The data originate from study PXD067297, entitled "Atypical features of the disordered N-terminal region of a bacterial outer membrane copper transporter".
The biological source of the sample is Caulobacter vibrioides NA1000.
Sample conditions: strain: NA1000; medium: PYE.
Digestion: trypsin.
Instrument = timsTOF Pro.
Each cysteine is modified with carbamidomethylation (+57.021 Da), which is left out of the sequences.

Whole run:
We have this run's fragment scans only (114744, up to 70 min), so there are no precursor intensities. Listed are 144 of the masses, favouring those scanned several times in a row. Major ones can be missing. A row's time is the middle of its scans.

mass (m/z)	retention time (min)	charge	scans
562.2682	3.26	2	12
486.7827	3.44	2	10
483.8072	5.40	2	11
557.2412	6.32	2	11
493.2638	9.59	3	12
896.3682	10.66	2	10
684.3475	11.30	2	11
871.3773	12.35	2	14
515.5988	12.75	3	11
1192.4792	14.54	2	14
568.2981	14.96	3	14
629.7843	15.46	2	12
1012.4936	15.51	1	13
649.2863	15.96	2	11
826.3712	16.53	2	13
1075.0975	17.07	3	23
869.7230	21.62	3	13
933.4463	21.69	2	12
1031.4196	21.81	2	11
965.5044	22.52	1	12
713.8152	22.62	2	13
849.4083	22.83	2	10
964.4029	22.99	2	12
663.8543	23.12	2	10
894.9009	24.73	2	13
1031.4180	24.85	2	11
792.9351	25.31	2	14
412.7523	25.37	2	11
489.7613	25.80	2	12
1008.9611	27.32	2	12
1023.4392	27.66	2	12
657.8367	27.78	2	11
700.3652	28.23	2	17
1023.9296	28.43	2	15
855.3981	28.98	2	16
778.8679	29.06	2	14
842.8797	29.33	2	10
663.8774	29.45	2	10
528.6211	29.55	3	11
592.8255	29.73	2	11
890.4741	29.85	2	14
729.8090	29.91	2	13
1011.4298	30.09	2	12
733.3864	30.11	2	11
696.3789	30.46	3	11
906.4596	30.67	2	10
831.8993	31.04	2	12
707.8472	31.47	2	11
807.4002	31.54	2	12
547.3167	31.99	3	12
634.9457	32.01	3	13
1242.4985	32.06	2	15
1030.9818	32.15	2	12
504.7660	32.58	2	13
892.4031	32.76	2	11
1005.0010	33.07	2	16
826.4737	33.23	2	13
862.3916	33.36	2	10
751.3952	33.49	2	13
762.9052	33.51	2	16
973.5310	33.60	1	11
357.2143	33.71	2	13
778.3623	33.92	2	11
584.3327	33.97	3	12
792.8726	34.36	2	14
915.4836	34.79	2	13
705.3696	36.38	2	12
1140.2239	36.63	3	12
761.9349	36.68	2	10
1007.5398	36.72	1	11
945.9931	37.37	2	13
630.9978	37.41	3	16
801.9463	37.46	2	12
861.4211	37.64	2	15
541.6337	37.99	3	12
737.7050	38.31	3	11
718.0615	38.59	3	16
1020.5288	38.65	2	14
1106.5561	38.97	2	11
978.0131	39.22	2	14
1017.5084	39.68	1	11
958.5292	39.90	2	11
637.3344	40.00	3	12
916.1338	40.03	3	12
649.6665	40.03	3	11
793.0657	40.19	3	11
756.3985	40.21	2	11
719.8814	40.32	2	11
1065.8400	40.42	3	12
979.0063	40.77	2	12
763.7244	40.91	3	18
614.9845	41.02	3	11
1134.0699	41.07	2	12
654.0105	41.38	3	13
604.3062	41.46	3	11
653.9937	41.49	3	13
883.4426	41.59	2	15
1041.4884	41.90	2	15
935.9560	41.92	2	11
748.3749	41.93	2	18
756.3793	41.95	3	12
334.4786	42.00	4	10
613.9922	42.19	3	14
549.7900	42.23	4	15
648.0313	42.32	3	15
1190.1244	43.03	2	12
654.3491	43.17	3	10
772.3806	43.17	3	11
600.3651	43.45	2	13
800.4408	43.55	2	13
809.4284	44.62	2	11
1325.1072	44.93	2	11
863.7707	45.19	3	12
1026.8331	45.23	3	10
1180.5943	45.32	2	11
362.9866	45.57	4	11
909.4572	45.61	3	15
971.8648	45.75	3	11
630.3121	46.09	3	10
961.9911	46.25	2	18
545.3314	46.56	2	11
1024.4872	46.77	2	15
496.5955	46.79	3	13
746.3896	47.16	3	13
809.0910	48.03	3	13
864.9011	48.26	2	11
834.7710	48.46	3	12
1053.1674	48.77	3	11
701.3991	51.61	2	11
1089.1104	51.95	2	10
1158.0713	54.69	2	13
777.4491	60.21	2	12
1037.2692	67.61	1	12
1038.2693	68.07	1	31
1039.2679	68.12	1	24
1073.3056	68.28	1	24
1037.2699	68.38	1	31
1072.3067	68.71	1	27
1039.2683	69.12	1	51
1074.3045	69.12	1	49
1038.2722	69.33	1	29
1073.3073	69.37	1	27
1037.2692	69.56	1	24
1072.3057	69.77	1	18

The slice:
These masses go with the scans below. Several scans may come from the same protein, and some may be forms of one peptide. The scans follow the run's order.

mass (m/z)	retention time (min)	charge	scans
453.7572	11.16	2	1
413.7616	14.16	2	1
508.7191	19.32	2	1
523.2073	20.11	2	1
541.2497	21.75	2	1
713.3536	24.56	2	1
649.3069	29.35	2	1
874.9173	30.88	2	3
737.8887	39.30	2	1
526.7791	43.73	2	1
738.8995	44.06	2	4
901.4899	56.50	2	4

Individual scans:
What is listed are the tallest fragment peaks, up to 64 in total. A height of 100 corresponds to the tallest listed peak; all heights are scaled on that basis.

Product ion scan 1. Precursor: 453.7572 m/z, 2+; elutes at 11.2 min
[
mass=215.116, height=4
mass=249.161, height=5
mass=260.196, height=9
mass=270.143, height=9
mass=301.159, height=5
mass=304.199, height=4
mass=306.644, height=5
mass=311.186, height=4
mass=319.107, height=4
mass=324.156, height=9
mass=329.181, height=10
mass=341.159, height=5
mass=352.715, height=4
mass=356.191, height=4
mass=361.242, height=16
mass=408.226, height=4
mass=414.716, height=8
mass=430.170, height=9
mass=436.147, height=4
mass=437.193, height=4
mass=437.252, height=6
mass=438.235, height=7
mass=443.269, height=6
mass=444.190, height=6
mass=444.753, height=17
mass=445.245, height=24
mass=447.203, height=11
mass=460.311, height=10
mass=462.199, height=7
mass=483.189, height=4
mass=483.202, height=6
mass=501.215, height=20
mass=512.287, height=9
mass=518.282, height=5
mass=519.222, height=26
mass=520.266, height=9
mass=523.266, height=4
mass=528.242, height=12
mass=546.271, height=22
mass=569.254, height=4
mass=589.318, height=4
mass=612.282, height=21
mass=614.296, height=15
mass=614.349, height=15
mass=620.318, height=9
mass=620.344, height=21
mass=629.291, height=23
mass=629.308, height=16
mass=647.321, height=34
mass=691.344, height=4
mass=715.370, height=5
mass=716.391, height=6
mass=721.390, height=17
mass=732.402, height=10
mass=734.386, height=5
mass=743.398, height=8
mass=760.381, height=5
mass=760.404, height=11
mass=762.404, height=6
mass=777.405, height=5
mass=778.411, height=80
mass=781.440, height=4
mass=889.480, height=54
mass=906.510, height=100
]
Likeliest peptide: KGTCVTIK (prob. 99%)
Protein: Conserved hypothetical membrane protein (CCNA_03363, A0A0H3CD27)
Annotation:
[
mass=215.116, height=4 = unassigned
mass=249.161, height=5 = unassigned
mass=260.196, height=9 = y2
mass=270.143, height=9 = b3-17
mass=301.159, height=5 = unassigned
mass=304.199, height=4 = unassigned
mass=306.644, height=5 = unassigned
mass=311.186, height=4 = unassigned
mass=319.107, height=4 = GTC internal
mass=324.156, height=9 = unassigned
mass=329.181, height=10 = unassigned
mass=341.159, height=5 = unassigned
mass=352.715, height=4 = unassigned
mass=356.191, height=4 = unassigned
mass=361.242, height=16 = y3
mass=408.226, height=4 = unassigned
mass=414.716, height=8 = unassigned
mass=430.170, height=9 = b4-17
mass=436.147, height=4 = unassigned
mass=437.193, height=4 = unassigned
mass=437.252, height=6 = unassigned
mass=438.235, height=7 = unassigned
mass=443.269, height=6 = unassigned
mass=444.190, height=6 = unassigned
mass=444.753, height=17 = precursor-18^2
mass=445.245, height=24 = precursor-17^2
mass=447.203, height=11 = b4
mass=460.311, height=10 = y4
mass=462.199, height=7 = TCVT internal
mass=483.189, height=4 = unassigned
mass=483.202, height=6 = unassigned
mass=501.215, height=20 = unassigned
mass=512.287, height=9 = unassigned
mass=518.282, height=5 = unassigned
mass=519.222, height=26 = unassigned
mass=520.266, height=9 = unassigned
mass=523.266, height=4 = unassigned
mass=528.242, height=12 = unassigned
mass=546.271, height=22 = b5
mass=569.254, height=4 = unassigned
mass=589.318, height=4 = unassigned
mass=612.282, height=21 = unassigned
mass=614.296, height=15 = unassigned
mass=614.349, height=15 = unassigned
mass=620.318, height=9 = unassigned
mass=620.344, height=21 = y5
mass=629.291, height=23 = unassigned
mass=629.308, height=16 = b6-18
mass=647.321, height=34 = b6
mass=691.344, height=4 = unassigned
mass=715.370, height=5 = unassigned
mass=716.391, height=6 = unassigned
mass=721.390, height=17 = y6
mass=732.402, height=10 = a7
mass=734.386, height=5 = unassigned
mass=743.398, height=8 = unassigned
mass=760.381, height=5 = unassigned
mass=760.404, height=11 = b7
mass=762.404, height=6 = unassigned
mass=777.405, height=5 = unassigned
mass=778.411, height=80 = y7
mass=781.440, height=4 = unassigned
mass=889.480, height=54 = unassigned
mass=906.510, height=100 = precursor
]

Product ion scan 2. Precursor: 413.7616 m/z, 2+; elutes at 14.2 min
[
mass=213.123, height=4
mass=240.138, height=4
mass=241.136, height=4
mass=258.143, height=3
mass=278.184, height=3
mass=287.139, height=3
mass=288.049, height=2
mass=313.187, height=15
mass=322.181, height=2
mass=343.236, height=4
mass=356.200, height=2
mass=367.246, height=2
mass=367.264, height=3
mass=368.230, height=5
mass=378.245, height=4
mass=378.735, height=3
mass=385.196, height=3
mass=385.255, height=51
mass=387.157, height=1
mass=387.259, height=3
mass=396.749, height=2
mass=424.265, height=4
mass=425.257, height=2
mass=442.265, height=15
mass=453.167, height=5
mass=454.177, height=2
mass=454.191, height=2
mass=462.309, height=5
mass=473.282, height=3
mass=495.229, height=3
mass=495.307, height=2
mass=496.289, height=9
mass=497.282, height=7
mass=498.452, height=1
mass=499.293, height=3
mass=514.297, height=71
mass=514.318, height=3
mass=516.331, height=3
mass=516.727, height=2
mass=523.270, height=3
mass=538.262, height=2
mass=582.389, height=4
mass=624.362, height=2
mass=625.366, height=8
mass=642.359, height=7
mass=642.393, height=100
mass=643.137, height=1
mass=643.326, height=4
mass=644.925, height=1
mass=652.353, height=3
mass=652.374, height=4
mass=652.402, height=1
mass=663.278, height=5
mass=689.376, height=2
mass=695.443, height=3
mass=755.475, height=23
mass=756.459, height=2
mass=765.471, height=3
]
Likeliest peptide: ALKEPLR (prob. 99%)
Protein: TetR-family transcriptional regulator (CCNA_03296, A0A0H3CCR9)
Annotation:
[
mass=213.123, height=4 = b4-17^2
mass=240.138, height=4 = unassigned
mass=241.136, height=4 = unassigned
mass=258.143, height=3 = KE internal
mass=278.184, height=3 = unassigned
mass=287.139, height=3 = unassigned
mass=288.049, height=2 = unassigned
mass=313.187, height=15 = y5-17^2
mass=322.181, height=2 = unassigned
mass=343.236, height=4 = unassigned
mass=356.200, height=2 = unassigned
mass=367.246, height=2 = y3-18
mass=367.264, height=3 = unassigned
mass=368.230, height=5 = y3-17
mass=378.245, height=4 = y6^2
mass=378.735, height=3 = unassigned
mass=385.196, height=3 = unassigned
mass=385.255, height=51 = y3
mass=387.157, height=1 = unassigned
mass=387.259, height=3 = unassigned
mass=396.749, height=2 = unassigned
mass=424.265, height=4 = unassigned
mass=425.257, height=2 = unassigned
mass=442.265, height=15 = b4
mass=453.167, height=5 = unassigned
mass=454.177, height=2 = unassigned
mass=454.191, height=2 = unassigned
mass=462.309, height=5 = unassigned
mass=473.282, height=3 = unassigned
mass=495.229, height=3 = unassigned
mass=495.307, height=2 = unassigned
mass=496.289, height=9 = y4-18
mass=497.282, height=7 = unassigned
mass=498.452, height=1 = unassigned
mass=499.293, height=3 = unassigned
mass=514.297, height=71 = y4
mass=514.318, height=3 = unassigned
mass=516.331, height=3 = unassigned
mass=516.727, height=2 = unassigned
mass=523.270, height=3 = unassigned
mass=538.262, height=2 = unassigned
mass=582.389, height=4 = unassigned
mass=624.362, height=2 = unassigned
mass=625.366, height=8 = y5-17
mass=642.359, height=7 = unassigned
mass=642.393, height=100 = y5
mass=643.137, height=1 = unassigned
mass=643.326, height=4 = unassigned
mass=644.925, height=1 = unassigned
mass=652.353, height=3 = unassigned
mass=652.374, height=4 = unassigned
mass=652.402, height=1 = b6
mass=663.278, height=5 = unassigned
mass=689.376, height=2 = unassigned
mass=695.443, height=3 = unassigned
mass=755.475, height=23 = y6
mass=756.459, height=2 = unassigned
mass=765.471, height=3 = unassigned
]

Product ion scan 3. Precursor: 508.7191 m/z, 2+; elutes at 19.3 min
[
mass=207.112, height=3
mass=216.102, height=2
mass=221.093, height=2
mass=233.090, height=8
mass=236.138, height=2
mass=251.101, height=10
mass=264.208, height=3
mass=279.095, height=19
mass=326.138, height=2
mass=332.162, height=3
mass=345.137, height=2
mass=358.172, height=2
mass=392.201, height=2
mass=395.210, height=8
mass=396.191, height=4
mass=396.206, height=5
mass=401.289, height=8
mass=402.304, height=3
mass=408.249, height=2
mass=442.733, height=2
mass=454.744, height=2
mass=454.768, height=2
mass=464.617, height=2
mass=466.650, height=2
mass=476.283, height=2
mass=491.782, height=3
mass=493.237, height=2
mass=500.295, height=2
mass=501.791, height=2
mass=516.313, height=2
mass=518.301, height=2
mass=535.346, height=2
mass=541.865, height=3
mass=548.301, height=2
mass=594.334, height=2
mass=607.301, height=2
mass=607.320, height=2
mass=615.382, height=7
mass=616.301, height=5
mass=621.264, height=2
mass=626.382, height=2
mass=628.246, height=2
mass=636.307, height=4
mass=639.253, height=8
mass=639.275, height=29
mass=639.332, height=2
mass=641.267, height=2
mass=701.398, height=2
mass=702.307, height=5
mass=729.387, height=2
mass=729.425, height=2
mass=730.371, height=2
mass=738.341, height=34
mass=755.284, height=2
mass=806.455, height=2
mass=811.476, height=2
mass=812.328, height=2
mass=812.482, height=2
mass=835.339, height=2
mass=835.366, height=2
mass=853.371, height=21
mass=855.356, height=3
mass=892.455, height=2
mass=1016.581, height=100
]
Likeliest peptide: YDVEDYGR (prob. 95%)
Protein: TetR-family transcriptional regulator (CCNA_03296, A0A0H3CCR9)
Annotation:
[
mass=207.112, height=3 = unassigned
mass=216.102, height=2 = unassigned
mass=221.093, height=2 = unassigned
mass=233.090, height=8 = unassigned
mass=236.138, height=2 = unassigned
mass=251.101, height=10 = a2
mass=264.208, height=3 = unassigned
mass=279.095, height=19 = b2
mass=326.138, height=2 = unassigned
mass=332.162, height=3 = unassigned
mass=345.137, height=2 = unassigned
mass=358.172, height=2 = unassigned
mass=392.201, height=2 = unassigned
mass=395.210, height=8 = y3
mass=396.191, height=4 = unassigned
mass=396.206, height=5 = unassigned
mass=401.289, height=8 = unassigned
mass=402.304, height=3 = unassigned
mass=408.249, height=2 = unassigned
mass=442.733, height=2 = unassigned
mass=454.744, height=2 = unassigned
mass=454.768, height=2 = unassigned
mass=464.617, height=2 = unassigned
mass=466.650, height=2 = unassigned
mass=476.283, height=2 = unassigned
mass=491.782, height=3 = unassigned
mass=493.237, height=2 = unassigned
mass=500.295, height=2 = unassigned
mass=501.791, height=2 = unassigned
mass=516.313, height=2 = unassigned
mass=518.301, height=2 = unassigned
mass=535.346, height=2 = unassigned
mass=541.865, height=3 = unassigned
mass=548.301, height=2 = unassigned
mass=594.334, height=2 = unassigned
mass=607.301, height=2 = unassigned
mass=607.320, height=2 = unassigned
mass=615.382, height=7 = unassigned
mass=616.301, height=5 = unassigned
mass=621.264, height=2 = y5-18
mass=626.382, height=2 = unassigned
mass=628.246, height=2 = unassigned
mass=636.307, height=4 = unassigned
mass=639.253, height=8 = unassigned
mass=639.275, height=29 = y5
mass=639.332, height=2 = unassigned
mass=641.267, height=2 = unassigned
mass=701.398, height=2 = unassigned
mass=702.307, height=5 = unassigned
mass=729.387, height=2 = unassigned
mass=729.425, height=2 = unassigned
mass=730.371, height=2 = unassigned
mass=738.341, height=34 = y6
mass=755.284, height=2 = unassigned
mass=806.455, height=2 = unassigned
mass=811.476, height=2 = unassigned
mass=812.328, height=2 = unassigned
mass=812.482, height=2 = unassigned
mass=835.339, height=2 = unassigned
mass=835.366, height=2 = y7-18
mass=853.371, height=21 = y7
mass=855.356, height=3 = unassigned
mass=892.455, height=2 = unassigned
mass=1016.581, height=100 = unassigned
]

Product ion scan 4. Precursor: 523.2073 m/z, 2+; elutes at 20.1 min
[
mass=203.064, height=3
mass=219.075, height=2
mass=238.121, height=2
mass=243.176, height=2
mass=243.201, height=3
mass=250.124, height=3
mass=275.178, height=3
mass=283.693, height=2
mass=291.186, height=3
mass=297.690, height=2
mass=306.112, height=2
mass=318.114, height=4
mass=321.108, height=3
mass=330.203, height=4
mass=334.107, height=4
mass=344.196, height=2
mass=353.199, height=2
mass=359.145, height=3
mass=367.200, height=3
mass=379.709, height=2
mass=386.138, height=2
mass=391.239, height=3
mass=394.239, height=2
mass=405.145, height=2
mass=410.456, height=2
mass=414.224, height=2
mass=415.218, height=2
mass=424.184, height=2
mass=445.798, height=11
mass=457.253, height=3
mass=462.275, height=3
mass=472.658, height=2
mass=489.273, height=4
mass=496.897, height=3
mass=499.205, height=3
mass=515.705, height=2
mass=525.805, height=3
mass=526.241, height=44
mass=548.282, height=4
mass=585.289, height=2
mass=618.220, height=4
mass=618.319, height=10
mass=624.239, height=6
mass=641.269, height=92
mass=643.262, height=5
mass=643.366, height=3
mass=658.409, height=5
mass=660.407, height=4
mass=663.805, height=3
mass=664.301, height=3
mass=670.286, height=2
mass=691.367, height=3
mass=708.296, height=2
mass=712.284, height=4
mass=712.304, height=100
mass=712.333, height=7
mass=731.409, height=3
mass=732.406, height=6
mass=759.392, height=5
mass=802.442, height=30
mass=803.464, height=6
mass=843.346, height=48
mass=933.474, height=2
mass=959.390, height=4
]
Likeliest peptide: SDMADGYMR (prob. 99%)
Protein: TetR-family transcriptional regulator (CCNA_03296, A0A0H3CCR9)
Annotation:
[
mass=203.064, height=3 = b2
mass=219.075, height=2 = unassigned
mass=238.121, height=2 = unassigned
mass=243.176, height=2 = unassigned
mass=243.201, height=3 = unassigned
mass=250.124, height=3 = unassigned
mass=275.178, height=3 = unassigned
mass=283.693, height=2 = unassigned
mass=291.186, height=3 = unassigned
mass=297.690, height=2 = unassigned
mass=306.112, height=2 = a3
mass=318.114, height=4 = unassigned
mass=321.108, height=3 = unassigned
mass=330.203, height=4 = unassigned
mass=334.107, height=4 = b3
mass=344.196, height=2 = unassigned
mass=353.199, height=2 = unassigned
mass=359.145, height=3 = unassigned
mass=367.200, height=3 = unassigned
mass=379.709, height=2 = unassigned
mass=386.138, height=2 = unassigned
mass=391.239, height=3 = unassigned
mass=394.239, height=2 = unassigned
mass=405.145, height=2 = b4
mass=410.456, height=2 = unassigned
mass=414.224, height=2 = unassigned
mass=415.218, height=2 = unassigned
mass=424.184, height=2 = unassigned
mass=445.798, height=11 = unassigned
mass=457.253, height=3 = unassigned
mass=462.275, height=3 = unassigned
mass=472.658, height=2 = unassigned
mass=489.273, height=4 = unassigned
mass=496.897, height=3 = unassigned
mass=499.205, height=3 = unassigned
mass=515.705, height=2 = unassigned
mass=525.805, height=3 = unassigned
mass=526.241, height=44 = y4
mass=548.282, height=4 = unassigned
mass=585.289, height=2 = unassigned
mass=618.220, height=4 = unassigned
mass=618.319, height=10 = unassigned
mass=624.239, height=6 = y5-17
mass=641.269, height=92 = y5
mass=643.262, height=5 = unassigned
mass=643.366, height=3 = unassigned
mass=658.409, height=5 = unassigned
mass=660.407, height=4 = unassigned
mass=663.805, height=3 = unassigned
mass=664.301, height=3 = unassigned
mass=670.286, height=2 = unassigned
mass=691.367, height=3 = unassigned
mass=708.296, height=2 = unassigned
mass=712.284, height=4 = unassigned
mass=712.304, height=100 = y6
mass=712.333, height=7 = unassigned
mass=731.409, height=3 = unassigned
mass=732.406, height=6 = unassigned
mass=759.392, height=5 = unassigned
mass=802.442, height=30 = unassigned
mass=803.464, height=6 = unassigned
mass=843.346, height=48 = y7
mass=933.474, height=2 = unassigned
mass=959.390, height=4 = unassigned
]

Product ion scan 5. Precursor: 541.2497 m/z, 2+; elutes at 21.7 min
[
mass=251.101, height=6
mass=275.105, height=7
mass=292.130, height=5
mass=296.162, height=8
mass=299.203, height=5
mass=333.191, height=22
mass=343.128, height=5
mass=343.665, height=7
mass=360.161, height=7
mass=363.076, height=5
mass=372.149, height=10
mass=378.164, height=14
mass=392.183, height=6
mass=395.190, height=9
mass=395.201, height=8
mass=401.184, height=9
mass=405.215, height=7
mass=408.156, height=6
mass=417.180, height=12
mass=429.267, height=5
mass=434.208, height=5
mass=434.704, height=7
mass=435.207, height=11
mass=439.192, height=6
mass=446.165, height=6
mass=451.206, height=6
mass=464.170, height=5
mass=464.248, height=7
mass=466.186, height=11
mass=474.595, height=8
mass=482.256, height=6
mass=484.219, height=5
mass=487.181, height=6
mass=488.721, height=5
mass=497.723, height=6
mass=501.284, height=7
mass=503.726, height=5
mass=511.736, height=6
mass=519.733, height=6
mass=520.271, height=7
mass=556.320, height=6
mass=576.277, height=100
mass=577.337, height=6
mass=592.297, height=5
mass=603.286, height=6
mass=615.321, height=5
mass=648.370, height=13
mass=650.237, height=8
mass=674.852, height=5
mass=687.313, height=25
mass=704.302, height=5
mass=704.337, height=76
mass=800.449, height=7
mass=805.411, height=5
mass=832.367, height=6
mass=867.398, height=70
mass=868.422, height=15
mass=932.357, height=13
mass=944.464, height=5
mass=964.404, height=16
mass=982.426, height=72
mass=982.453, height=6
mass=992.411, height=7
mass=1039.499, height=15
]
Likeliest peptide: VDYQGDAWK (prob. 99%)
Protein: Conserved hypothetical membrane protein (CCNA_03363, A0A0H3CD27)
Annotation:
[
mass=251.101, height=6 = unassigned
mass=275.105, height=7 = unassigned
mass=292.130, height=5 = YQ internal
mass=296.162, height=8 = unassigned
mass=299.203, height=5 = unassigned
mass=333.191, height=22 = y2
mass=343.128, height=5 = unassigned
mass=343.665, height=7 = y6-18^2
mass=360.161, height=7 = b3-18
mass=363.076, height=5 = unassigned
mass=372.149, height=10 = QGDA internal
mass=378.164, height=14 = b3
mass=392.183, height=6 = unassigned
mass=395.190, height=9 = unassigned
mass=395.201, height=8 = unassigned
mass=401.184, height=9 = unassigned
mass=405.215, height=7 = unassigned
mass=408.156, height=6 = unassigned
mass=417.180, height=12 = unassigned
mass=429.267, height=5 = unassigned
mass=434.208, height=5 = y7^2
mass=434.704, height=7 = unassigned
mass=435.207, height=11 = unassigned
mass=439.192, height=6 = unassigned
mass=446.165, height=6 = unassigned
mass=451.206, height=6 = unassigned
mass=464.170, height=5 = unassigned
mass=464.248, height=7 = unassigned
mass=466.186, height=11 = unassigned
mass=474.595, height=8 = unassigned
mass=482.256, height=6 = unassigned
mass=484.219, height=5 = unassigned
mass=487.181, height=6 = unassigned
mass=488.721, height=5 = unassigned
mass=497.723, height=6 = unassigned
mass=501.284, height=7 = unassigned
mass=503.726, height=5 = unassigned
mass=511.736, height=6 = unassigned
mass=519.733, height=6 = unassigned
mass=520.271, height=7 = unassigned
mass=556.320, height=6 = unassigned
mass=576.277, height=100 = y5
mass=577.337, height=6 = unassigned
mass=592.297, height=5 = unassigned
mass=603.286, height=6 = unassigned
mass=615.321, height=5 = unassigned
mass=648.370, height=13 = unassigned
mass=650.237, height=8 = unassigned
mass=674.852, height=5 = unassigned
mass=687.313, height=25 = y6-17
mass=704.302, height=5 = unassigned
mass=704.337, height=76 = y6
mass=800.449, height=7 = unassigned
mass=805.411, height=5 = unassigned
mass=832.367, height=6 = unassigned
mass=867.398, height=70 = y7
mass=868.422, height=15 = unassigned
mass=932.357, height=13 = unassigned
mass=944.464, height=5 = unassigned
mass=964.404, height=16 = y8-18
mass=982.426, height=72 = y8
mass=982.453, height=6 = unassigned
mass=992.411, height=7 = unassigned
mass=1039.499, height=15 = unassigned
]

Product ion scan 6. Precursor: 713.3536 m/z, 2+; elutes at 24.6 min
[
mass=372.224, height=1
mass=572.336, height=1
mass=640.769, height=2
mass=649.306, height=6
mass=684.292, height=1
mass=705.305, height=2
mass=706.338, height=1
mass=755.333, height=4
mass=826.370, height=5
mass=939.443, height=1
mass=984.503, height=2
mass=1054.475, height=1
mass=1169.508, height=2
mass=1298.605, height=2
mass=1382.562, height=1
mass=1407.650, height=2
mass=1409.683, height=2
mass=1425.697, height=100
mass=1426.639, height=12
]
Likeliest peptide: KKDDLAAACFMR (prob. 90%)
Protein: TetR-family transcriptional regulator (CCNA_03296, A0A0H3CCR9)
Annotation:
[
mass=372.224, height=1 = b3
mass=572.336, height=1 = unassigned
mass=640.769, height=2 = unassigned
mass=649.306, height=6 = y11^2
mass=684.292, height=1 = y5
mass=705.305, height=2 = unassigned
mass=706.338, height=1 = unassigned
mass=755.333, height=4 = y6
mass=826.370, height=5 = y7
mass=939.443, height=1 = unassigned
mass=984.503, height=2 = unassigned
mass=1054.475, height=1 = y9
mass=1169.508, height=2 = y10
mass=1298.605, height=2 = unassigned
mass=1382.562, height=1 = unassigned
mass=1407.650, height=2 = unassigned
mass=1409.683, height=2 = unassigned
mass=1425.697, height=100 = precursor
mass=1426.639, height=12 = unassigned
]

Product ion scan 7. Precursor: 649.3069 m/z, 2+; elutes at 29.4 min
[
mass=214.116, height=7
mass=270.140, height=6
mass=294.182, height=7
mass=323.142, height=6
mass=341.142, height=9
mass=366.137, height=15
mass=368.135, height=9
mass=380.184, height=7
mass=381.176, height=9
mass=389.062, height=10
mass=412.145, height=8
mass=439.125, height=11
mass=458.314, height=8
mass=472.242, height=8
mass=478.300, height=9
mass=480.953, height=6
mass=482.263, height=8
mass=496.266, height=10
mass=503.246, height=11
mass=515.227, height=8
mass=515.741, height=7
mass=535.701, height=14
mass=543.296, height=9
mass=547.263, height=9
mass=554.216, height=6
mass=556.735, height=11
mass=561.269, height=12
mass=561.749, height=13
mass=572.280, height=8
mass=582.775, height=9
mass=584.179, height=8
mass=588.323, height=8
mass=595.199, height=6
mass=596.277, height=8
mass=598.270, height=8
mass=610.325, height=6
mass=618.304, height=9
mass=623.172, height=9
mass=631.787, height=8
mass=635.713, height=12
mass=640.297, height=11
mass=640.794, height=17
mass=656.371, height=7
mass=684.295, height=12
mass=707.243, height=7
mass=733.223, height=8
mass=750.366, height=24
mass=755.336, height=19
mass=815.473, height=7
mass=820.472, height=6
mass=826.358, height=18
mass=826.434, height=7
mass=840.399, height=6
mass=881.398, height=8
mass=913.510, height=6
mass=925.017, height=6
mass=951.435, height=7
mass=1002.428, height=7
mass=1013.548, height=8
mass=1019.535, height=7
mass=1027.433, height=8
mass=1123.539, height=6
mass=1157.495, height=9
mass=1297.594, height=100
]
Compared with scan 6, the neutral mass is about 128.09 Da lighter. Recurring here: that scan's y5, y6 and y7.
Likeliest peptide: KDDLAAACFMR (prob. 90%)
Protein: TetR-family transcriptional regulator (CCNA_03296, A0A0H3CCR9)
Annotation:
[
mass=214.116, height=7 = unassigned
mass=270.140, height=6 = unassigned
mass=294.182, height=7 = unassigned
mass=323.142, height=6 = unassigned
mass=341.142, height=9 = b3-18
mass=366.137, height=15 = unassigned
mass=368.135, height=9 = unassigned
mass=380.184, height=7 = unassigned
mass=381.176, height=9 = unassigned
mass=389.062, height=10 = unassigned
mass=412.145, height=8 = unassigned
mass=439.125, height=11 = unassigned
mass=458.314, height=8 = unassigned
mass=472.242, height=8 = b4
mass=478.300, height=9 = unassigned
mass=480.953, height=6 = unassigned
mass=482.263, height=8 = unassigned
mass=496.266, height=10 = unassigned
mass=503.246, height=11 = unassigned
mass=515.227, height=8 = unassigned
mass=515.741, height=7 = unassigned
mass=535.701, height=14 = unassigned
mass=543.296, height=9 = unassigned
mass=547.263, height=9 = unassigned
mass=554.216, height=6 = unassigned
mass=556.735, height=11 = unassigned
mass=561.269, height=12 = unassigned
mass=561.749, height=13 = unassigned
mass=572.280, height=8 = unassigned
mass=582.775, height=9 = unassigned
mass=584.179, height=8 = unassigned
mass=588.323, height=8 = unassigned
mass=595.199, height=6 = unassigned
mass=596.277, height=8 = unassigned
mass=598.270, height=8 = unassigned
mass=610.325, height=6 = unassigned
mass=618.304, height=9 = unassigned
mass=623.172, height=9 = unassigned
mass=631.787, height=8 = unassigned
mass=635.713, height=12 = unassigned
mass=640.297, height=11 = precursor-18^2
mass=640.794, height=17 = precursor-17^2
mass=656.371, height=7 = unassigned
mass=684.295, height=12 = y5
mass=707.243, height=7 = unassigned
mass=733.223, height=8 = unassigned
mass=750.366, height=24 = unassigned
mass=755.336, height=19 = y6
mass=815.473, height=7 = unassigned
mass=820.472, height=6 = unassigned
mass=826.358, height=18 = y7
mass=826.434, height=7 = unassigned
mass=840.399, height=6 = unassigned
mass=881.398, height=8 = unassigned
mass=913.510, height=6 = unassigned
mass=925.017, height=6 = unassigned
mass=951.435, height=7 = unassigned
mass=1002.428, height=7 = unassigned
mass=1013.548, height=8 = unassigned
mass=1019.535, height=7 = unassigned
mass=1027.433, height=8 = unassigned
mass=1123.539, height=6 = unassigned
mass=1157.495, height=9 = unassigned
mass=1297.594, height=100 = unassigned
]

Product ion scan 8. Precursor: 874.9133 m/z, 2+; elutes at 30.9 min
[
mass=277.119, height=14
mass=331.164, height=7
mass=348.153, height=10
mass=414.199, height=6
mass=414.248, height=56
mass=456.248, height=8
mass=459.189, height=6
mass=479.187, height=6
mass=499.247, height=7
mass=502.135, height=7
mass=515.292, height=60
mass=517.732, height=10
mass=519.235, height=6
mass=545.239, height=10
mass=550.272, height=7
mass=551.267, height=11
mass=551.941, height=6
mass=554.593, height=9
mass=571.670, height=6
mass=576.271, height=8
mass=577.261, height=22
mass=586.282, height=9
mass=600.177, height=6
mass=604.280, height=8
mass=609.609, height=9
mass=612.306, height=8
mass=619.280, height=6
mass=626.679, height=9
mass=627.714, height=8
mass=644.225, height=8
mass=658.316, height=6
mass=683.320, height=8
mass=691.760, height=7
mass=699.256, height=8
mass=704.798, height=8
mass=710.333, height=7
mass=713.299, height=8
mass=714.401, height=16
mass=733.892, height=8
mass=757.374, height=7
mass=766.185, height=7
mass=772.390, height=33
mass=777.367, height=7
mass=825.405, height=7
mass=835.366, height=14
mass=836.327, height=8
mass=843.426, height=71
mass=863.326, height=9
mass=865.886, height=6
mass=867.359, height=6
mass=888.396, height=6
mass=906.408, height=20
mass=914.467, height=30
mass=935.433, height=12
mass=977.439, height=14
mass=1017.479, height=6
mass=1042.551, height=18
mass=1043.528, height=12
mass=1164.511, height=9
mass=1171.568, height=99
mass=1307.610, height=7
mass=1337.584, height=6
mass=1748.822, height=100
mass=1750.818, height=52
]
Likeliest peptide: FEAMVEQAAGEATPAAR (prob. 98%)
Protein: TetR-family transcriptional regulator (CCNA_03296, A0A0H3CCR9)
Annotation:
[
mass=277.119, height=14 = b2
mass=331.164, height=7 = unassigned
mass=348.153, height=10 = b3
mass=414.199, height=6 = unassigned
mass=414.248, height=56 = y4
mass=456.248, height=8 = unassigned
mass=459.189, height=6 = unassigned
mass=479.187, height=6 = b4
mass=499.247, height=7 = unassigned
mass=502.135, height=7 = unassigned
mass=515.292, height=60 = y5
mass=517.732, height=10 = unassigned
mass=519.235, height=6 = unassigned
mass=545.239, height=10 = unassigned
mass=550.272, height=7 = unassigned
mass=551.267, height=11 = unassigned
mass=551.941, height=6 = unassigned
mass=554.593, height=9 = unassigned
mass=571.670, height=6 = unassigned
mass=576.271, height=8 = unassigned
mass=577.261, height=22 = unassigned
mass=586.282, height=9 = y12^2
mass=600.177, height=6 = unassigned
mass=604.280, height=8 = unassigned
mass=609.609, height=9 = unassigned
mass=612.306, height=8 = unassigned
mass=619.280, height=6 = unassigned
mass=626.679, height=9 = unassigned
mass=627.714, height=8 = unassigned
mass=644.225, height=8 = unassigned
mass=658.316, height=6 = unassigned
mass=683.320, height=8 = unassigned
mass=691.760, height=7 = unassigned
mass=699.256, height=8 = unassigned
mass=704.798, height=8 = unassigned
mass=710.333, height=7 = unassigned
mass=713.299, height=8 = unassigned
mass=714.401, height=16 = unassigned
mass=733.892, height=8 = unassigned
mass=757.374, height=7 = unassigned
mass=766.185, height=7 = unassigned
mass=772.390, height=33 = y8
mass=777.367, height=7 = unassigned
mass=825.405, height=7 = y9-18
mass=835.366, height=14 = b7
mass=836.327, height=8 = unassigned
mass=843.426, height=71 = y9
mass=863.326, height=9 = unassigned
mass=865.886, height=6 = unassigned
mass=867.359, height=6 = unassigned
mass=888.396, height=6 = b8-18
mass=906.408, height=20 = b8
mass=914.467, height=30 = y10
mass=935.433, height=12 = unassigned
mass=977.439, height=14 = b9
mass=1017.479, height=6 = unassigned
mass=1042.551, height=18 = unassigned
mass=1043.528, height=12 = unassigned
mass=1164.511, height=9 = unassigned
mass=1171.568, height=99 = y12
mass=1307.610, height=7 = unassigned
mass=1337.584, height=6 = unassigned
mass=1748.822, height=100 = precursor
mass=1750.818, height=52 = unassigned
]

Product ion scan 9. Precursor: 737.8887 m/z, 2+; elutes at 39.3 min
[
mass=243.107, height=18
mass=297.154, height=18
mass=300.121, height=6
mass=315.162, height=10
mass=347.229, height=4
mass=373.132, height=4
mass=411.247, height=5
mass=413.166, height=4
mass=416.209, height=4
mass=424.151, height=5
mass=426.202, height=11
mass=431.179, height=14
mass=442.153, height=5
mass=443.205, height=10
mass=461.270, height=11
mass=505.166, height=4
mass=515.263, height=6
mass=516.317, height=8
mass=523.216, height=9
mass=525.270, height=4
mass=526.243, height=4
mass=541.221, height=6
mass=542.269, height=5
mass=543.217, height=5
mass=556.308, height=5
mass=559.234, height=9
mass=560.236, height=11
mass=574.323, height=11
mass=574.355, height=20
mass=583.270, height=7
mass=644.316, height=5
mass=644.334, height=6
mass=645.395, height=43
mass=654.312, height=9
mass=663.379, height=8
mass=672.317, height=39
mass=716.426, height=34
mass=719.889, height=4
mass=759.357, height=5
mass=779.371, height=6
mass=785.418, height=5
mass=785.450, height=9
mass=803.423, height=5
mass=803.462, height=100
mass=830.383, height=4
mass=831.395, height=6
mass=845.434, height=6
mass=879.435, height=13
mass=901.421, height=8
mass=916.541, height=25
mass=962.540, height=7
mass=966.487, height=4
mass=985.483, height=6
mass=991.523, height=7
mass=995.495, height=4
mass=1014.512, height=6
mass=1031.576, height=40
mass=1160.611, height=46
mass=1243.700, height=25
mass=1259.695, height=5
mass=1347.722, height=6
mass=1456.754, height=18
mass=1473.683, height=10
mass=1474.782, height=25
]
Likeliest peptide: GASVEDISAALNVTK (prob. 99%)
Protein: TetR-family transcriptional regulator (CCNA_03296, A0A0H3CCR9)
Annotation:
[
mass=243.107, height=18 = unassigned
mass=297.154, height=18 = b4-18
mass=300.121, height=6 = unassigned
mass=315.162, height=10 = b4
mass=347.229, height=4 = y3
mass=373.132, height=4 = unassigned
mass=411.247, height=5 = unassigned
mass=413.166, height=4 = unassigned
mass=416.209, height=4 = unassigned
mass=424.151, height=5 = unassigned
mass=426.202, height=11 = b5-18
mass=431.179, height=14 = SVED internal
mass=442.153, height=5 = unassigned
mass=443.205, height=10 = unassigned
mass=461.270, height=11 = y4
mass=505.166, height=4 = unassigned
mass=515.263, height=6 = unassigned
mass=516.317, height=8 = unassigned
mass=523.216, height=9 = unassigned
mass=525.270, height=4 = unassigned
mass=526.243, height=4 = unassigned
mass=541.221, height=6 = b6-18
mass=542.269, height=5 = unassigned
mass=543.217, height=5 = unassigned
mass=556.308, height=5 = unassigned
mass=559.234, height=9 = b6
mass=560.236, height=11 = unassigned
mass=574.323, height=11 = unassigned
mass=574.355, height=20 = y5
mass=583.270, height=7 = unassigned
mass=644.316, height=5 = unassigned
mass=644.334, height=6 = unassigned
mass=645.395, height=43 = y6
mass=654.312, height=9 = b7-18
mass=663.379, height=8 = unassigned
mass=672.317, height=39 = b7
mass=716.426, height=34 = y7
mass=719.889, height=4 = unassigned
mass=759.357, height=5 = b8
mass=779.371, height=6 = unassigned
mass=785.418, height=5 = unassigned
mass=785.450, height=9 = y8-18
mass=803.423, height=5 = unassigned
mass=803.462, height=100 = y8
mass=830.383, height=4 = b9
mass=831.395, height=6 = unassigned
mass=845.434, height=6 = unassigned
mass=879.435, height=13 = unassigned
mass=901.421, height=8 = b10
mass=916.541, height=25 = y9
mass=962.540, height=7 = unassigned
mass=966.487, height=4 = unassigned
mass=985.483, height=6 = unassigned
mass=991.523, height=7 = unassigned
mass=995.495, height=4 = unassigned
mass=1014.512, height=6 = b11
mass=1031.576, height=40 = y10
mass=1160.611, height=46 = y11
mass=1243.700, height=25 = unassigned
mass=1259.695, height=5 = y12
mass=1347.722, height=6 = unassigned
mass=1456.754, height=18 = unassigned
mass=1473.683, height=10 = unassigned
mass=1474.782, height=25 = unassigned
]

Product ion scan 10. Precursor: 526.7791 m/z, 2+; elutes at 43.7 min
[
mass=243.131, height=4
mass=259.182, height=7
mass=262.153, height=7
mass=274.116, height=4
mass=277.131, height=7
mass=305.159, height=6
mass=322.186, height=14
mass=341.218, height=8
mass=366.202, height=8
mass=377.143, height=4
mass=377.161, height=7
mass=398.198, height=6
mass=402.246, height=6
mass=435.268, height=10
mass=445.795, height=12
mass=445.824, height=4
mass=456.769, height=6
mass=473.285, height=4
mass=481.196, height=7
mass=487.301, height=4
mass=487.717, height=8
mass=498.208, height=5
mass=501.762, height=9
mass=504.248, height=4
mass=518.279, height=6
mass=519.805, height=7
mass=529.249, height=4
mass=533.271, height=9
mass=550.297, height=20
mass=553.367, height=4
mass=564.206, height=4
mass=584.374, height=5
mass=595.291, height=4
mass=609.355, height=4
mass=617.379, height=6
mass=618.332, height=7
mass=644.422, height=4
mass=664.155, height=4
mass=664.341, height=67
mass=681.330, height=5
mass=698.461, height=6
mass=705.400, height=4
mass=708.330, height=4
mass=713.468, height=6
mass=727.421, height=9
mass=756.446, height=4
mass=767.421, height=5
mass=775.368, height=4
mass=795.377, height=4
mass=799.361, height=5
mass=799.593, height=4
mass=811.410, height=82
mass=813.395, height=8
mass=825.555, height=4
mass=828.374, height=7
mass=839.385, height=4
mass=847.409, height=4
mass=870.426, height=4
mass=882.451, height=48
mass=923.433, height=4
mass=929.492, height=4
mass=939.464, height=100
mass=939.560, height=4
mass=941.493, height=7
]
Likeliest peptide: IGAFNDLFR (prob. 99%)
Protein: TetR-family transcriptional regulator (CCNA_03296, A0A0H3CCR9)
Annotation:
[
mass=243.131, height=4 = unassigned
mass=259.182, height=7 = unassigned
mass=262.153, height=7 = unassigned
mass=274.116, height=4 = unassigned
mass=277.131, height=7 = unassigned
mass=305.159, height=6 = y2-17
mass=322.186, height=14 = y2
mass=341.218, height=8 = unassigned
mass=366.202, height=8 = unassigned
mass=377.143, height=4 = FND internal
mass=377.161, height=7 = unassigned
mass=398.198, height=6 = unassigned
mass=402.246, height=6 = unassigned
mass=435.268, height=10 = y3
mass=445.795, height=12 = unassigned
mass=445.824, height=4 = unassigned
mass=456.769, height=6 = unassigned
mass=473.285, height=4 = unassigned
mass=481.196, height=7 = unassigned
mass=487.301, height=4 = unassigned
mass=487.717, height=8 = unassigned
mass=498.208, height=5 = unassigned
mass=501.762, height=9 = unassigned
mass=504.248, height=4 = unassigned
mass=518.279, height=6 = unassigned
mass=519.805, height=7 = unassigned
mass=529.249, height=4 = unassigned
mass=533.271, height=9 = y4-17
mass=550.297, height=20 = y4
mass=553.367, height=4 = unassigned
mass=564.206, height=4 = unassigned
mass=584.374, height=5 = unassigned
mass=595.291, height=4 = unassigned
mass=609.355, height=4 = unassigned
mass=617.379, height=6 = unassigned
mass=618.332, height=7 = unassigned
mass=644.422, height=4 = unassigned
mass=664.155, height=4 = unassigned
mass=664.341, height=67 = y5
mass=681.330, height=5 = unassigned
mass=698.461, height=6 = unassigned
mass=705.400, height=4 = unassigned
mass=708.330, height=4 = unassigned
mass=713.468, height=6 = unassigned
mass=727.421, height=9 = unassigned
mass=756.446, height=4 = unassigned
mass=767.421, height=5 = unassigned
mass=775.368, height=4 = unassigned
mass=795.377, height=4 = unassigned
mass=799.361, height=5 = unassigned
mass=799.593, height=4 = unassigned
mass=811.410, height=82 = y6
mass=813.395, height=8 = unassigned
mass=825.555, height=4 = unassigned
mass=828.374, height=7 = unassigned
mass=839.385, height=4 = unassigned
mass=847.409, height=4 = unassigned
mass=870.426, height=4 = unassigned
mass=882.451, height=48 = y7
mass=923.433, height=4 = unassigned
mass=929.492, height=4 = unassigned
mass=939.464, height=100 = y8
mass=939.560, height=4 = unassigned
mass=941.493, height=7 = unassigned
]

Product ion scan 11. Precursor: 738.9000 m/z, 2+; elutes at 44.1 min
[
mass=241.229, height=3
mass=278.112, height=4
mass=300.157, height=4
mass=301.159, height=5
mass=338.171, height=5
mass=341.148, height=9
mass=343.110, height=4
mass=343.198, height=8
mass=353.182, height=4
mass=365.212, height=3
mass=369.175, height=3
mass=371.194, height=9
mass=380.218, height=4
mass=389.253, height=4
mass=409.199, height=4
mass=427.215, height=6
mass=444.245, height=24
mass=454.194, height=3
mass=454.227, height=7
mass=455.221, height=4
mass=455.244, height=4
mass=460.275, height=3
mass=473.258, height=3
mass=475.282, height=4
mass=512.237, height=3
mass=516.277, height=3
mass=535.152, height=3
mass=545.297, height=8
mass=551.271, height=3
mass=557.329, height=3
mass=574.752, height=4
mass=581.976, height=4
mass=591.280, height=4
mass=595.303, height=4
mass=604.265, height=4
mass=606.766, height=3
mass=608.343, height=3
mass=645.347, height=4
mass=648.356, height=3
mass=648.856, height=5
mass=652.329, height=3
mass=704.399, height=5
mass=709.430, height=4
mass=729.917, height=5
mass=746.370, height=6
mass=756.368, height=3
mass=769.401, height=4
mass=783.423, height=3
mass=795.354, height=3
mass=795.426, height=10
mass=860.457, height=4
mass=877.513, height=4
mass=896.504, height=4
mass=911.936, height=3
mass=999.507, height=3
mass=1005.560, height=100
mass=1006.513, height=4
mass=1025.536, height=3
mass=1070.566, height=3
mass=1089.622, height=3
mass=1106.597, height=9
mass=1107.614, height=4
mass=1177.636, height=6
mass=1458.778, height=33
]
Likeliest peptide: LGEATPLTSFAEIK (prob. 90%)
Protein: TetR-family transcriptional regulator (CCNA_03296, A0A0H3CCR9)
Annotation:
[
mass=241.229, height=3 = unassigned
mass=278.112, height=4 = unassigned
mass=300.157, height=4 = b3
mass=301.159, height=5 = unassigned
mass=338.171, height=5 = unassigned
mass=341.148, height=9 = unassigned
mass=343.110, height=4 = unassigned
mass=343.198, height=8 = a4
mass=353.182, height=4 = b4-18
mass=365.212, height=3 = unassigned
mass=369.175, height=3 = unassigned
mass=371.194, height=9 = b4
mass=380.218, height=4 = unassigned
mass=389.253, height=4 = unassigned
mass=409.199, height=4 = unassigned
mass=427.215, height=6 = unassigned
mass=444.245, height=24 = unassigned
mass=454.194, height=3 = unassigned
mass=454.227, height=7 = b5-18
mass=455.221, height=4 = unassigned
mass=455.244, height=4 = unassigned
mass=460.275, height=3 = y4
mass=473.258, height=3 = unassigned
mass=475.282, height=4 = unassigned
mass=512.237, height=3 = unassigned
mass=516.277, height=3 = unassigned
mass=535.152, height=3 = unassigned
mass=545.297, height=8 = y10-17^2
mass=551.271, height=3 = unassigned
mass=557.329, height=3 = unassigned
mass=574.752, height=4 = unassigned
mass=581.976, height=4 = unassigned
mass=591.280, height=4 = unassigned
mass=595.303, height=4 = unassigned
mass=604.265, height=4 = unassigned
mass=606.766, height=3 = unassigned
mass=608.343, height=3 = unassigned
mass=645.347, height=4 = y12-17^2
mass=648.356, height=3 = unassigned
mass=648.856, height=5 = unassigned
mass=652.329, height=3 = unassigned
mass=704.399, height=5 = unassigned
mass=709.430, height=4 = unassigned
mass=729.917, height=5 = unassigned
mass=746.370, height=6 = unassigned
mass=756.368, height=3 = unassigned
mass=769.401, height=4 = unassigned
mass=783.423, height=3 = b8
mass=795.354, height=3 = unassigned
mass=795.426, height=10 = y7
mass=860.457, height=4 = unassigned
mass=877.513, height=4 = unassigned
mass=896.504, height=4 = unassigned
mass=911.936, height=3 = unassigned
mass=999.507, height=3 = b10-18
mass=1005.560, height=100 = y9
mass=1006.513, height=4 = unassigned
mass=1025.536, height=3 = unassigned
mass=1070.566, height=3 = b11-18
mass=1089.622, height=3 = unassigned
mass=1106.597, height=9 = y10
mass=1107.614, height=4 = unassigned
mass=1177.636, height=6 = y11
mass=1458.778, height=33 = unassigned
]

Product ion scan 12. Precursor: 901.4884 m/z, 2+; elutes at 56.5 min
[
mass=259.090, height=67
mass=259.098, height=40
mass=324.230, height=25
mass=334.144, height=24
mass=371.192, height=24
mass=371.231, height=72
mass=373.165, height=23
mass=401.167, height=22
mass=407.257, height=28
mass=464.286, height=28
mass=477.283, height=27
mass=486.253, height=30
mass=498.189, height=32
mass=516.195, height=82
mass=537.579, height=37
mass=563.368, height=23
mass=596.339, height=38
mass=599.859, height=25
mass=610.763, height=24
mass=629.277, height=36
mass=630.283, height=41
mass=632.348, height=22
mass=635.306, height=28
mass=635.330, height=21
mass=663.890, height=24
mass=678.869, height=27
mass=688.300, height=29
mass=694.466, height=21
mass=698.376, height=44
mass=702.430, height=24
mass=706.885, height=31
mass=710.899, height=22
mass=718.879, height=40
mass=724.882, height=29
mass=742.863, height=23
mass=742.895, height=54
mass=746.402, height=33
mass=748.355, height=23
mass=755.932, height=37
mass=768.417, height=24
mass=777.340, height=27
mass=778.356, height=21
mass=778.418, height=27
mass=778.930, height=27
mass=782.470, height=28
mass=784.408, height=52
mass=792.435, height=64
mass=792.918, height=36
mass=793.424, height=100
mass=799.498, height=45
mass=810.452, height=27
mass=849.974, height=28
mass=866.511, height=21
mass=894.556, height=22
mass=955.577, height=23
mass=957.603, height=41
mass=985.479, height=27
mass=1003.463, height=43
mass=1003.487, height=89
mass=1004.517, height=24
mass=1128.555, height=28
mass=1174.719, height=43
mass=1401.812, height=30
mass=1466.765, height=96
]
Likeliest peptide: EEAADLFARPLLTGVLS (prob. 99%)
Protein: TetR-family transcriptional regulator (CCNA_03296, A0A0H3CCR9)
Annotation:
[
mass=259.090, height=67 = b2
mass=259.098, height=40 = unassigned
mass=324.230, height=25 = PLL internal
mass=334.144, height=24 = unassigned
mass=371.192, height=24 = AADL internal
mass=371.231, height=72 = LTGV internal
mass=373.165, height=23 = unassigned
mass=401.167, height=22 = b4
mass=407.257, height=28 = unassigned
mass=464.286, height=28 = unassigned
mass=477.283, height=27 = unassigned
mass=486.253, height=30 = unassigned
mass=498.189, height=32 = b5-18
mass=516.195, height=82 = b5
mass=537.579, height=37 = unassigned
mass=563.368, height=23 = unassigned
mass=596.339, height=38 = unassigned
mass=599.859, height=25 = unassigned
mass=610.763, height=24 = unassigned
mass=629.277, height=36 = b6
mass=630.283, height=41 = unassigned
mass=632.348, height=22 = unassigned
mass=635.306, height=28 = unassigned
mass=635.330, height=21 = unassigned
mass=663.890, height=24 = unassigned
mass=678.869, height=27 = unassigned
mass=688.300, height=29 = unassigned
mass=694.466, height=21 = unassigned
mass=698.376, height=44 = unassigned
mass=702.430, height=24 = y7
mass=706.885, height=31 = unassigned
mass=710.899, height=22 = unassigned
mass=718.879, height=40 = unassigned
mass=724.882, height=29 = unassigned
mass=742.863, height=23 = unassigned
mass=742.895, height=54 = b14^2
mass=746.402, height=33 = unassigned
mass=748.355, height=23 = unassigned
mass=755.932, height=37 = unassigned
mass=768.417, height=24 = unassigned
mass=777.340, height=27 = unassigned
mass=778.356, height=21 = unassigned
mass=778.418, height=27 = unassigned
mass=778.930, height=27 = unassigned
mass=782.470, height=28 = unassigned
mass=784.408, height=52 = unassigned
mass=792.435, height=64 = b15^2
mass=792.918, height=36 = unassigned
mass=793.424, height=100 = unassigned
mass=799.498, height=45 = y8
mass=810.452, height=27 = unassigned
mass=849.974, height=28 = unassigned
mass=866.511, height=21 = unassigned
mass=894.556, height=22 = unassigned
mass=955.577, height=23 = y9
mass=957.603, height=41 = unassigned
mass=985.479, height=27 = b9-18
mass=1003.463, height=43 = unassigned
mass=1003.487, height=89 = b9
mass=1004.517, height=24 = unassigned
mass=1128.555, height=28 = unassigned
mass=1174.719, height=43 = unassigned
mass=1401.812, height=30 = y13
mass=1466.765, height=96 = b14-18
]

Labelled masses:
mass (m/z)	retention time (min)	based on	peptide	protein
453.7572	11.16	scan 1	KGTCVTIK	Conserved hypothetical membrane protein (A0A0H3CD27)
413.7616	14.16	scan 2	ALKEPLR	TetR-family transcriptional regulator (A0A0H3CCR9)
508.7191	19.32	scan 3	YDVEDYGR	TetR-family transcriptional regulator (A0A0H3CCR9)
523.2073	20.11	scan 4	SDMADGYMR	TetR-family transcriptional regulator (A0A0H3CCR9)
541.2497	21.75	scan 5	VDYQGDAWK	Conserved hypothetical membrane protein (A0A0H3CD27)
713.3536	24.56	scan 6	KKDDLAAACFMR	TetR-family transcriptional regulator (A0A0H3CCR9)
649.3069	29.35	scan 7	KDDLAAACFMR	TetR-family transcriptional regulator (A0A0H3CCR9)
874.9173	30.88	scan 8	FEAMVEQAAGEATPAAR	TetR-family transcriptional regulator (A0A0H3CCR9)
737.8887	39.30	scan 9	GASVEDISAALNVTK	TetR-family transcriptional regulator (A0A0H3CCR9)
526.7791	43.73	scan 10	IGAFNDLFR	TetR-family transcriptional regulator (A0A0H3CCR9)
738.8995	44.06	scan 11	LGEATPLTSFAEIK	TetR-family transcriptional regulator (A0A0H3CCR9)
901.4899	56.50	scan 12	EEAADLFARPLLTGVLS	TetR-family transcriptional regulator (A0A0H3CCR9)

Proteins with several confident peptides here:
- Scans 1 and 5: 2 peptides of Conserved hypothetical membrane protein (CCNA_03363, A0A0H3CD27). These scans cover residues 62-70 and 74-81 of its 93 residues.
- Scans 2, 3, 4, 6, 7, 8, 9, 10, 11 and 12: 10 peptides of TetR-family transcriptional regulator (CCNA_03296, A0A0H3CCR9). These scans cover residues 62-73, 78-94, 111-131, 135-143, 183-190, 247-261, 337-345 and 395-411 of its 411 residues.